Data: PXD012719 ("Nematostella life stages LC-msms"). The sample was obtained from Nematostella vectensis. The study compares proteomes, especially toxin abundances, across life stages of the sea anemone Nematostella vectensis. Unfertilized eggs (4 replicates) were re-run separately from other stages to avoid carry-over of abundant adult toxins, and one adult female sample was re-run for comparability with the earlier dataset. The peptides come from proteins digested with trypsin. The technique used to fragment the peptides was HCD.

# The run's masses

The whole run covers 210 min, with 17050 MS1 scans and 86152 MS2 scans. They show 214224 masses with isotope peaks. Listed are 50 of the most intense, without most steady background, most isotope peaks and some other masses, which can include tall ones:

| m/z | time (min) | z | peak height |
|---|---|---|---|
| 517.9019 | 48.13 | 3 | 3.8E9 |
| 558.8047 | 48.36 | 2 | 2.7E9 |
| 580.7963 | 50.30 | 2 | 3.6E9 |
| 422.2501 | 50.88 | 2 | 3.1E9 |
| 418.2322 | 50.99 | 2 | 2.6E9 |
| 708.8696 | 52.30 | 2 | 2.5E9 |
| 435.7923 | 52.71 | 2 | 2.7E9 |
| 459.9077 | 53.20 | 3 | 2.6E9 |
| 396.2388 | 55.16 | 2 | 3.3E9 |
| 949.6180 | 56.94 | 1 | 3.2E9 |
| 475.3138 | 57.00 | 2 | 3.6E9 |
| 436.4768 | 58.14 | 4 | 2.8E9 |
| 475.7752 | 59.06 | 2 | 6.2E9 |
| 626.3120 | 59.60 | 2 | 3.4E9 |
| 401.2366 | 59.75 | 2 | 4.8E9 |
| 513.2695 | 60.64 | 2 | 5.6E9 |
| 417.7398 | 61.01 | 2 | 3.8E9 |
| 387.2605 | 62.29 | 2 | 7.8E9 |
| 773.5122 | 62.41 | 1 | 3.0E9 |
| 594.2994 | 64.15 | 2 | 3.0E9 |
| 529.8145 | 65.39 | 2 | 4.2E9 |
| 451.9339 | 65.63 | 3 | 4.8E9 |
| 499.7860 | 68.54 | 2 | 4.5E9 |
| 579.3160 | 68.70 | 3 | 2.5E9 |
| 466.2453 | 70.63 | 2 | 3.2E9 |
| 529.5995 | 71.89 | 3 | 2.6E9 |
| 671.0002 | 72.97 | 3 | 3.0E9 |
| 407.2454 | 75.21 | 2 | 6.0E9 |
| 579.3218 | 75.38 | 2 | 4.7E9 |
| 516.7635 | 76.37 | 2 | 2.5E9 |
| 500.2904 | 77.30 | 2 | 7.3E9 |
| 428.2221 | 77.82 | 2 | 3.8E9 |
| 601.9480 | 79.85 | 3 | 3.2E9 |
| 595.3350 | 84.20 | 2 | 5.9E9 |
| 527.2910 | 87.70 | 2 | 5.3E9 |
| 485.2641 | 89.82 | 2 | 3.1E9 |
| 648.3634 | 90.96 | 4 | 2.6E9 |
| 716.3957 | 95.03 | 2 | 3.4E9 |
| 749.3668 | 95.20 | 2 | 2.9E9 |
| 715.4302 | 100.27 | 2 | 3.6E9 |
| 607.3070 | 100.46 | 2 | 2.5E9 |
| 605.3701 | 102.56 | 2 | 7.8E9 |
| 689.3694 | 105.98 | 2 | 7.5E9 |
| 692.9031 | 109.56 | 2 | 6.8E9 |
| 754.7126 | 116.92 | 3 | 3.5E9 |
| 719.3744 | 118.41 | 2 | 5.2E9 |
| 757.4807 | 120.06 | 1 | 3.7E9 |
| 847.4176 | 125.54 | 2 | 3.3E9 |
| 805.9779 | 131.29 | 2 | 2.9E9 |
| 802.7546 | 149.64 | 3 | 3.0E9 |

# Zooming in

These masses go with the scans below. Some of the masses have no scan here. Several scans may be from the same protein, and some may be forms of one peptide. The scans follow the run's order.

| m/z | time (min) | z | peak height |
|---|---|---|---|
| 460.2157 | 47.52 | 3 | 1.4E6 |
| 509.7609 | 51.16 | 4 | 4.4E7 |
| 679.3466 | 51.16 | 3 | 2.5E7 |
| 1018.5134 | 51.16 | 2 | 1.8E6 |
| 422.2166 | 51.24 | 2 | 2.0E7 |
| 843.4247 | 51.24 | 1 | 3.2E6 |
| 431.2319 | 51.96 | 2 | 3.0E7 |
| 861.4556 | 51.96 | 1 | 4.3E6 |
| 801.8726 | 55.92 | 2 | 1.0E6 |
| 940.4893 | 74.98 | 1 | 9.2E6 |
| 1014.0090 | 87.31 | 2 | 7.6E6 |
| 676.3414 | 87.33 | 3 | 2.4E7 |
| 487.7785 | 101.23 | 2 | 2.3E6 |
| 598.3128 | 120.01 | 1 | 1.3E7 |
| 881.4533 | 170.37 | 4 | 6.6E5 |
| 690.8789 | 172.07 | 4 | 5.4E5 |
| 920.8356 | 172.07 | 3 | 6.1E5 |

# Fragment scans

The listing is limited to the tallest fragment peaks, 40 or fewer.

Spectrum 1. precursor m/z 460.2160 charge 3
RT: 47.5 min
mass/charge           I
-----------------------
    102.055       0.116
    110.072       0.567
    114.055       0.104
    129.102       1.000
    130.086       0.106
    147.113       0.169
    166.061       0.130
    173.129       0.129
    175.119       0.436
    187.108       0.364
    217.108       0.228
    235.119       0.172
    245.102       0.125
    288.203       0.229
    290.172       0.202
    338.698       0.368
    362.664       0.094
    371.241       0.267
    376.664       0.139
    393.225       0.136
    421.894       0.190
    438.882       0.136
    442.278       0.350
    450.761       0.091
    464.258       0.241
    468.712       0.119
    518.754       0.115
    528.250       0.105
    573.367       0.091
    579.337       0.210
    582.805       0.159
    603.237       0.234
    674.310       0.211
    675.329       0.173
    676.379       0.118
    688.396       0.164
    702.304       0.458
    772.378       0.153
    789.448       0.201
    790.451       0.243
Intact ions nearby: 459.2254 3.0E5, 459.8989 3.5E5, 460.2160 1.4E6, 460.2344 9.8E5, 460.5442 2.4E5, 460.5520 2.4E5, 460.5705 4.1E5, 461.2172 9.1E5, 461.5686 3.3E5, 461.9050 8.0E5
Peak identities:
| m/z | ion |
|---|---|
| 129.102 | y1-H2O |
| 110.072 | immonium H |
| 147.113 | y1 |
| 376.664 | b6^2 |
| 438.882 | precursor-CH4SO^3 |
| 102.055 | immonium E |
| 130.086 | y1-NH3 |
| 528.250 | y4 |
| 114.055 | b1 |
Likeliest peptide: [+42.0106]-ADKEEHVYM[+15.9949]AK
Estimated confidence: 90%
Source protein: 14-3-3 domain-containing protein (NEMVEDRAFT_v1g104509, A7S4S2)

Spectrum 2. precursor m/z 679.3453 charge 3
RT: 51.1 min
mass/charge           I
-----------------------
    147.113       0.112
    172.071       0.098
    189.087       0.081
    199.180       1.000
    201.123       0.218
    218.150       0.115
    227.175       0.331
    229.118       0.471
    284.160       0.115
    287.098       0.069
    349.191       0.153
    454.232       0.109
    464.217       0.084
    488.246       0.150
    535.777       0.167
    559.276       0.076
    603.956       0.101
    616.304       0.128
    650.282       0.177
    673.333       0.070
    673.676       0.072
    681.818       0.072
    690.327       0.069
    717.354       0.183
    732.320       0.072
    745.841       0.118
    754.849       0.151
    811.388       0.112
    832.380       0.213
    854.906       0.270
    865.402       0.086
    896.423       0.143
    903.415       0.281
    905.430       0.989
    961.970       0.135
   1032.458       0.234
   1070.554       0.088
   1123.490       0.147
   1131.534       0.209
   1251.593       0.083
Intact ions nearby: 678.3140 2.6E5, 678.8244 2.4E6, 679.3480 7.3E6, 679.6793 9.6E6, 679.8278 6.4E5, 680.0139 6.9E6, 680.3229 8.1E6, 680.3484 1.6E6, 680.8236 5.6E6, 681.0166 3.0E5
Peak identities:
| m/z | ion |
|---|---|
| 199.180 | a2 |
| 905.430 | y16^2 |
| 227.175 | b2 |
| 854.906 | y15^2 |
| 201.123 | y2-NH3 |
| 650.282 | y6 |
| 349.191 | y3 |
| 754.849 | y13^2 |
| 1123.490 | y10 |
| 896.423 | y16-H2O^2 |
| 961.970 | y17^2 |
| 745.841 | y13-H2O^2 |
| 218.150 | y2 |
| 811.388 | y14^2 |
| 147.113 | y1 |
| 603.956 | y16^3 |
| 865.402 | y8 |
| 464.217 | y4 |
| 1251.593 | y11 |
| 189.087 | internal TS |
| 681.818 | y12-NH3^2 |
| 673.676 | precursor-NH3^3 |
| 690.327 | y12^2 |
Likeliest peptide: IITSIEQKEESKGEDMAK
Estimated confidence: 99%
Source protein: 14-3-3 domain-containing protein (NEMVEDRAFT_v1g104509, A7S4S2)

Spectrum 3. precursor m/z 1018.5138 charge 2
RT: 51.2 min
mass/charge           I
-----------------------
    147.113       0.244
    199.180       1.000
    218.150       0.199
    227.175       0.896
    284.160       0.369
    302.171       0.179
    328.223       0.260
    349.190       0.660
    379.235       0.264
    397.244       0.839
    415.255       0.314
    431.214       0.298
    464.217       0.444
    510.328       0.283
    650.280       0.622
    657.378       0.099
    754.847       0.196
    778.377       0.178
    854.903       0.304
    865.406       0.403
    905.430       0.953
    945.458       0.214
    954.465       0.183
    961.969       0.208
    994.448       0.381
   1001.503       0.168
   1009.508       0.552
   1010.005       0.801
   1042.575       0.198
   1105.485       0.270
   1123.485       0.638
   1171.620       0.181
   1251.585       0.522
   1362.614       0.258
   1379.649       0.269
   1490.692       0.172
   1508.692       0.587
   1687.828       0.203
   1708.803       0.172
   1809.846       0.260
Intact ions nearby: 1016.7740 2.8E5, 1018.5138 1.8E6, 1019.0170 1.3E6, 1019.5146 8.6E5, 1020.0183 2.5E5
The same neutral mass as scan 2, at another charge and at about the same time. The peaks in common include that scan's y6, y8, y10, y11, y13^2, y15^2, y16^2 and y17^2.
Peak identities:
| m/z | ion |
|---|---|
| 199.180 | a2 |
| 905.430 | y16^2 |
| 227.175 | b2 |
| 397.244 | b4-H2O |
| 1010.005 | precursor-NH3^2 |
| 349.190 | y3 |
| 1123.485 | y10 |
| 650.280 | y6 |
| 1508.692 | y13 |
| 1009.508 | precursor-H2O^2 |
| 1251.585 | y11 |
| 464.217 | y4 |
| 865.406 | y8 |
| 994.448 | y9 |
| 284.160 | internal ITS-H2O |
| 415.255 | b4 |
| 854.903 | y15^2 |
| 431.214 | internal TSIE |
| 510.328 | b5-H2O |
| 1105.485 | y10-H2O |
| 1379.649 | y12 |
| 328.223 | b3 |
| 1809.846 | y16 |
| 1362.614 | y12-NH3 |
| 147.113 | y1 |
| 945.458 | b17^2 |
| 961.969 | y17^2 |
| 1687.828 | b15 |
| 218.150 | y2 |
| 1042.575 | b9 |
| 754.847 | y13^2 |
| 1171.620 | b10 |
| 302.171 | internal ITS |
| 778.377 | y7 |
| 1708.803 | y15 |
| 657.378 | b6 |
Likeliest peptide: IITSIEQKEESKGEDMAK
Estimated confidence: 99%
Source protein: 14-3-3 domain-containing protein (NEMVEDRAFT_v1g104509, A7S4S2)

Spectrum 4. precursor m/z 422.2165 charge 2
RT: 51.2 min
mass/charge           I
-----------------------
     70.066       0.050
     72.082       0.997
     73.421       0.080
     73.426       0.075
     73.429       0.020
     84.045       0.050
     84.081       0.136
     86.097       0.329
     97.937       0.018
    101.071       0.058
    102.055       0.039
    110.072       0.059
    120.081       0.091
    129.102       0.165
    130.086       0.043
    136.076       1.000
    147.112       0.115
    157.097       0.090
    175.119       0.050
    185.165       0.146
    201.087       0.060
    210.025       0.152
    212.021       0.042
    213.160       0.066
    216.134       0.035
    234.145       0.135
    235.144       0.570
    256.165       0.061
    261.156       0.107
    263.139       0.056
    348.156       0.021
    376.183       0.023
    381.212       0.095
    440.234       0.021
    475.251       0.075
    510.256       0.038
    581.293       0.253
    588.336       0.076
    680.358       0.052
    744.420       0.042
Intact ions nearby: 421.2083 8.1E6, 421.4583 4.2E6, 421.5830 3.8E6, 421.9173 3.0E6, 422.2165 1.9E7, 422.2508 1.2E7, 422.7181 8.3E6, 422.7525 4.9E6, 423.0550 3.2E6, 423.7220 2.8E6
Peak identities:
| m/z | ion |
|---|---|
| 136.076 | immonium Y |
| 72.082 | immonium V |
| 235.144 | a2 |
| 581.293 | y5 |
| 129.102 | y1-H2O |
| 84.081 | immonium K-NH3 |
| 234.145 | y2 |
| 147.112 | y1 |
| 381.212 | y3 |
| 120.081 | immonium F |
| 201.087 | internal AE |
| 263.139 | b2 |
| 680.358 | y6 |
| 84.045 | immonium E-H2O |
| 130.086 | y1-NH3 |
| 102.055 | immonium E |
| 510.256 | y4 |
| 216.134 | y2-H2O |
| 348.156 | internal AEF |
Likeliest peptide: YVAEFSK
Estimated confidence: 99%
Source protein: 14-3-3 domain-containing protein (NEMVEDRAFT_v1g104509, A7S4S2)
Likely also present: VGVLVDNK, 2+, precursor 422.25. Ions: b2 157.097, b3 256.165, y2 261.156, y3 376.183, y4 475.251, y5 588.336, y7 744.420

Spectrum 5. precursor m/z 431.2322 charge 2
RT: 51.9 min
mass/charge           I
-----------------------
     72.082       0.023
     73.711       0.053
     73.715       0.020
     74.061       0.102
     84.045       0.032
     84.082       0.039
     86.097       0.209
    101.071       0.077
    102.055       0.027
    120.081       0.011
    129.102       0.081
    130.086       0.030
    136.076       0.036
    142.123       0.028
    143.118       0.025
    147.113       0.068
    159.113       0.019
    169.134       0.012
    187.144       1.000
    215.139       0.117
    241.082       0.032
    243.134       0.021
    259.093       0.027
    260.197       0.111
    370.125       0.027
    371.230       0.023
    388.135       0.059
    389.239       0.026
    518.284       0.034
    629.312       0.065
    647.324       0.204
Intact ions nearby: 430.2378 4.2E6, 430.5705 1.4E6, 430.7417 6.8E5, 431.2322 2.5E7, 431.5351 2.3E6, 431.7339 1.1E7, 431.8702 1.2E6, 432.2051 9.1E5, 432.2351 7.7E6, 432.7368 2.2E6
Peak identities:
| m/z | ion |
|---|---|
| 187.144 | a2 |
| 86.097 | immonium L/I |
| 647.324 | y5 |
| 215.139 | b2 |
| 260.197 | y2 |
| 74.061 | a1 |
| 129.102 | y1-H2O |
| 147.113 | y1 |
| 629.312 | y5-H2O |
| 388.135 | internal EEE |
| 84.082 | immonium K-NH3 |
| 518.284 | y4 |
| 84.045 | immonium E-H2O |
| 241.082 | internal EE-H2O |
| 130.086 | y1-NH3 |
| 370.125 | internal EEE-H2O |
| 259.093 | internal EE |
| 102.055 | immonium E |
| 389.239 | y3 |
| 371.230 | y3-H2O |
| 243.134 | internal IE |
Likeliest peptide: TIEEELK
Estimated confidence: 98%
Source protein: 14-3-3 domain-containing protein (NEMVEDRAFT_v1g104509, A7S4S2)

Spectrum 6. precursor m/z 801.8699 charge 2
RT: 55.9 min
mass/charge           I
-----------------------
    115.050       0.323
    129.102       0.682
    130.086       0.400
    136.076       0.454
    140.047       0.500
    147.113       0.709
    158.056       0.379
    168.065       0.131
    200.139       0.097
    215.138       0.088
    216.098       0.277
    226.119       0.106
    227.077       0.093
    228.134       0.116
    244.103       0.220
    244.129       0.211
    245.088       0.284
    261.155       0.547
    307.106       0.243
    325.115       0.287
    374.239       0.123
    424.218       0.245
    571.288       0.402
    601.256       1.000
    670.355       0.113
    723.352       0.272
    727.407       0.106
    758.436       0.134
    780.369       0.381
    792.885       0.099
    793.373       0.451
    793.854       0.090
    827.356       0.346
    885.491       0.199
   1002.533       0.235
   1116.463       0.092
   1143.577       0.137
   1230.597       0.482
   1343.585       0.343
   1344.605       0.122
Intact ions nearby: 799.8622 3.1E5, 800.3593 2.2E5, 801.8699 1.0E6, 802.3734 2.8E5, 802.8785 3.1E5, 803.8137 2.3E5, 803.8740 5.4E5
Peak identities:
| m/z | ion |
|---|---|
| 147.113 | y1 |
| 129.102 | y1-H2O |
| 261.155 | y2 |
| 1230.597 | y10 |
| 136.076 | immonium Y |
| 571.288 | y4 |
| 130.086 | y1-NH3 |
| 158.056 | b1 |
| 245.088 | b2 |
| 216.098 | internal SQ |
| 723.352 | y12^2 |
| 424.218 | y3 |
| 244.129 | y2-NH3 |
| 885.491 | y7 |
| 1143.577 | y9 |
| 670.355 | y5 |
| 227.077 | b2-H2O |
Likeliest peptide: [+43.0058]-NSQSEESKVFYNK
Estimated confidence: 90%
Source protein: 14-3-3 domain-containing protein (NEMVEDRAFT_v1g104509, A7S4S2)

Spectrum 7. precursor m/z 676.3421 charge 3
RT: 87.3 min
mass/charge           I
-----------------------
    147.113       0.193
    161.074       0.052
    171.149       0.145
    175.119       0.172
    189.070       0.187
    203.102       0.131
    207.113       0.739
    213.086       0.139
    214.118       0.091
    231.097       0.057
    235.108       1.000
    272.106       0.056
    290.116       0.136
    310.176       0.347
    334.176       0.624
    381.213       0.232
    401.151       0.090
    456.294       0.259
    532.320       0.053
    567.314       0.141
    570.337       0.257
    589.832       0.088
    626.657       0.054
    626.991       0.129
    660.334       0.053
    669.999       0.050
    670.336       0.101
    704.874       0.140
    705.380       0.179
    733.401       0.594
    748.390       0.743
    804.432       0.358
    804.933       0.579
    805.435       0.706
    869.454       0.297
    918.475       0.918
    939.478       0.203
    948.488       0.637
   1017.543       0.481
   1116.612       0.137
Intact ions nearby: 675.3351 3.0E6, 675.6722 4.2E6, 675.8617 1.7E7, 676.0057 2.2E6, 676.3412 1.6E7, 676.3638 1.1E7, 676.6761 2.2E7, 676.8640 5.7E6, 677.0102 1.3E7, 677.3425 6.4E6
Peak identities:
| m/z | ion |
|---|---|
| 748.390 | y13^2 |
| 805.435 | y14^2 iso1 |
| 948.488 | y17^2 |
| 334.176 | internal VAY |
| 804.933 | y14^2 |
| 310.176 | y2 |
| 869.454 | y15^2 |
| 381.213 | y3 |
| 939.478 | y17-H2O^2 |
| 147.113 | y1 |
| 189.070 | b2 |
| 705.380 | y12^2 iso1 |
| 567.314 | y5 |
| 704.874 | y12^2 |
| 290.116 | b3 |
| 670.336 | precursor-H2O^3 |
| 401.151 | b4-H2O |
| 589.832 | y10^2 |
| 272.106 | b3-H2O |
| 532.320 | y9^2 |
| 161.074 | a2 |
Likeliest peptide: MGTELSTEDRNLLSVAYK
Estimated confidence: 99%
Source protein: 14-3-3 domain-containing protein (NEMVEDRAFT_v1g104509, A7S4S2)

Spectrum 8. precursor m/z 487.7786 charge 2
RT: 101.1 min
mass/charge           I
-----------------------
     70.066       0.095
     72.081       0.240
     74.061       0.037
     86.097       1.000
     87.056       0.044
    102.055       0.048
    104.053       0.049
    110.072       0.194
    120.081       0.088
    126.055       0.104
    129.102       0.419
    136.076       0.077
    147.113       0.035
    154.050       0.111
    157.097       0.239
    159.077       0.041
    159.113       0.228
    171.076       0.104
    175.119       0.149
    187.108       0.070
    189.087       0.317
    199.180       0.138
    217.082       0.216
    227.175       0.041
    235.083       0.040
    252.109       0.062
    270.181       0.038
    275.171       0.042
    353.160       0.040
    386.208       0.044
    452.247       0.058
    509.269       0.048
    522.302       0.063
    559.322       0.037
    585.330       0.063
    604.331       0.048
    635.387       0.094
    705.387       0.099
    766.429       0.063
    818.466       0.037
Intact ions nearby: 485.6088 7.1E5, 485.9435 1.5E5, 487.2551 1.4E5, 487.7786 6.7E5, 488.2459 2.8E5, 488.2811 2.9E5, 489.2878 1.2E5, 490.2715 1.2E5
Peak identities:
| m/z | ion |
|---|---|
| 86.097 | immonium L/I |
| 129.102 | a1 |
| 189.087 | internal TS |
| 157.097 | b1 |
| 171.076 | internal TS-H2O |
| 705.387 | y6 |
| 102.055 | immonium E |
| 604.331 | y5 |
| 386.208 | y3-H2O |
| 275.171 | y2 |
| 270.181 | b2 |
| 818.466 | y7 |
| 74.061 | immonium T |
| 147.113 | y1 |
Likeliest peptide: [+43.0058]-IITSIEQK
Estimated confidence: 75%
Could also be: other (25%)
Source protein: 14-3-3 domain-containing protein (NEMVEDRAFT_v1g104509, A7S4S2), if the peptide is right

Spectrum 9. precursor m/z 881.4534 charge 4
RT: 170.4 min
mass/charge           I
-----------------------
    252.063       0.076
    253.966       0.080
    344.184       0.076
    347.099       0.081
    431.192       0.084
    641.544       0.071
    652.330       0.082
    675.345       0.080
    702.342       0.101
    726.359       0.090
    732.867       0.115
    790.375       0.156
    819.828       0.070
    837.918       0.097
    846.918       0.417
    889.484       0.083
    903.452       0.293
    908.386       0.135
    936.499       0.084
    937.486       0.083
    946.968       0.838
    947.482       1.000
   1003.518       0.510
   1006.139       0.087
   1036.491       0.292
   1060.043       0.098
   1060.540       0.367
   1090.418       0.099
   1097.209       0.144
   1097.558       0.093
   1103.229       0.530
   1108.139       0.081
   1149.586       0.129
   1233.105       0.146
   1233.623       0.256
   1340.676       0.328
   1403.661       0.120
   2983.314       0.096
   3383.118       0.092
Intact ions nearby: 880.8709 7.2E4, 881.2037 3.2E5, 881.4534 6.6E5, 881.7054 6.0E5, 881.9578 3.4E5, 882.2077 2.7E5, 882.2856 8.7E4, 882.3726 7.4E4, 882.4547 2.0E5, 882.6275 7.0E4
Peak identities:
| m/z | ion |
|---|---|
| 946.968 | y17^2 |
| 1103.229 | y29^3 |
| 1003.518 | y18^2 |
| 846.918 | y15^2 |
| 1060.540 | y19^2 iso1 |
| 903.452 | y16^2 |
| 1036.491 | y9 |
| 790.375 | y14^2 |
| 1233.105 | y22^2 |
| 908.386 | y8 |
| 1149.586 | y10 |
| 1403.661 | b12 |
| 732.867 | y13^2 |
| 702.342 | b12^2 |
| 1060.043 | y19^2 |
| 837.918 | y15-H2O^2 |
| 936.499 | y25^3 |
| 347.099 | internal C[+57.0215]GE |
| 675.345 | y12^2 |
| 344.184 | b3 |
Likeliest peptide: TIEEELKTIC[+57.0215]GEILSLLDDSLIKNSQSEESK as its M+1 isotope
Estimated confidence: 99%
Source protein: 14-3-3 domain-containing protein (NEMVEDRAFT_v1g104509, A7S4S2)

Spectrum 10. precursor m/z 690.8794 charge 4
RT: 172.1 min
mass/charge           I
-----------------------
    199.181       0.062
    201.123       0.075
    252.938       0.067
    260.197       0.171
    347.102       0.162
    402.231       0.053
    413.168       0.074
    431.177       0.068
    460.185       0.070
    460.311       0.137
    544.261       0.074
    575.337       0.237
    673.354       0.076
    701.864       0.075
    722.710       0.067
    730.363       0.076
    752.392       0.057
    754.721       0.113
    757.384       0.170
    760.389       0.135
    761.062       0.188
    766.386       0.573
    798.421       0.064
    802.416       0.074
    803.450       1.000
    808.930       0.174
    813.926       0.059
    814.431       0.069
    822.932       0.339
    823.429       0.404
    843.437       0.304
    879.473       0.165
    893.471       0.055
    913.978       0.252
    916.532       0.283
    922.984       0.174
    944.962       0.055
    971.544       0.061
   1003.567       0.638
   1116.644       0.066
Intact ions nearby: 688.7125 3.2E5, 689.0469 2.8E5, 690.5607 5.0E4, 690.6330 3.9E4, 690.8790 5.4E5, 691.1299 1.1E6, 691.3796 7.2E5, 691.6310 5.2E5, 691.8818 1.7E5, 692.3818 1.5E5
Peak identities:
| m/z | ion |
|---|---|
| 803.450 | y7 |
| 1003.567 | y9 |
| 766.386 | b13^2 |
| 823.429 | b14^2 iso1 |
| 822.932 | b14^2 |
| 843.437 | b7 |
| 916.532 | y8 |
| 913.978 | b16-H2O^2 |
| 575.337 | y5 |
| 922.984 | b16^2 |
| 260.197 | y2 |
| 757.384 | b13-H2O^2 |
| 879.473 | b15^2 |
| 347.102 | internal C[+57.0215]GE |
| 460.311 | y4 |
| 673.354 | b11^2 |
| 730.363 | b6 |
| 201.123 | internal LS |
| 701.864 | b12^2 |
| 460.185 | internal IC[+57.0215]GE |
| 814.431 | b14-H2O^2 iso1 |
| 431.177 | internal LDDS |
| 1116.644 | y10 |
| 971.544 | b8 |
| 813.926 | b14-H2O^2 |
| 402.231 | y7^2 |
Likeliest peptide: KTIEEELKTIC[+57.0215]GEILSLLDDSLIK
Estimated confidence: 99%
Source protein: 14-3-3 domain-containing protein (NEMVEDRAFT_v1g104509, A7S4S2)

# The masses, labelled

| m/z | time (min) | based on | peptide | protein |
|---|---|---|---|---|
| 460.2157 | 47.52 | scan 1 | [+42.0106]-ADKEEHVYM[+15.9949]AK | 14-3-3 domain-containing protein (A7S4S2) |
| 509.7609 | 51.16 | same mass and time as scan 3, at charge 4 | IITSIEQKEESKGEDMAK | 14-3-3 domain-containing protein (A7S4S2) |
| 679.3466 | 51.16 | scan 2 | IITSIEQKEESKGEDMAK | 14-3-3 domain-containing protein (A7S4S2) |
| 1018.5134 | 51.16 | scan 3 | IITSIEQKEESKGEDMAK | 14-3-3 domain-containing protein (A7S4S2) |
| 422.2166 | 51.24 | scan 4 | YVAEFSK | 14-3-3 domain-containing protein (A7S4S2) |
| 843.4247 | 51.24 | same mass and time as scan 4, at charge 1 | YVAEFSK | 14-3-3 domain-containing protein (A7S4S2) |
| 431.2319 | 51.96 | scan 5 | TIEEELK | 14-3-3 domain-containing protein (A7S4S2) |
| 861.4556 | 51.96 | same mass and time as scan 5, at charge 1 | TIEEELK | 14-3-3 domain-containing protein (A7S4S2) |
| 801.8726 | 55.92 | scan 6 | [+43.0058]-NSQSEESKVFYNK | 14-3-3 domain-containing protein (A7S4S2) |
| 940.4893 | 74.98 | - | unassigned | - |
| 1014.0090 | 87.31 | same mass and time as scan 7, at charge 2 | MGTELSTEDRNLLSVAYK | 14-3-3 domain-containing protein (A7S4S2) |
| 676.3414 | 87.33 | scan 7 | MGTELSTEDRNLLSVAYK | 14-3-3 domain-containing protein (A7S4S2) |
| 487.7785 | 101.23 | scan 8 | [+43.0058]-IITSIEQK (uncertain) | 14-3-3 domain-containing protein (A7S4S2), if the peptide is right |
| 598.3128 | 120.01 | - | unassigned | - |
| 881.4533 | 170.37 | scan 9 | TIEEELKTIC[+57.0215]GEILSLLDDSLIKNSQSEESK as its M+1 isotope | 14-3-3 domain-containing protein (A7S4S2) |
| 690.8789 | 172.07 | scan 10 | KTIEEELKTIC[+57.0215]GEILSLLDDSLIK | 14-3-3 domain-containing protein (A7S4S2) |
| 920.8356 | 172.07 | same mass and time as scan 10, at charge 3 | KTIEEELKTIC[+57.0215]GEILSLLDDSLIK | 14-3-3 domain-containing protein (A7S4S2) |

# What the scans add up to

- Scans 1, 2, 3, 4, 5, 6, 7, 9 and 10: 8 peptides of 14-3-3 domain-containing protein (NEMVEDRAFT_v1g104509, A7S4S2). These scans cover residues 2-12, 33-50, 62-79, 88-124 and 132-138 of its 242 residues. Scan 8 may belong here too.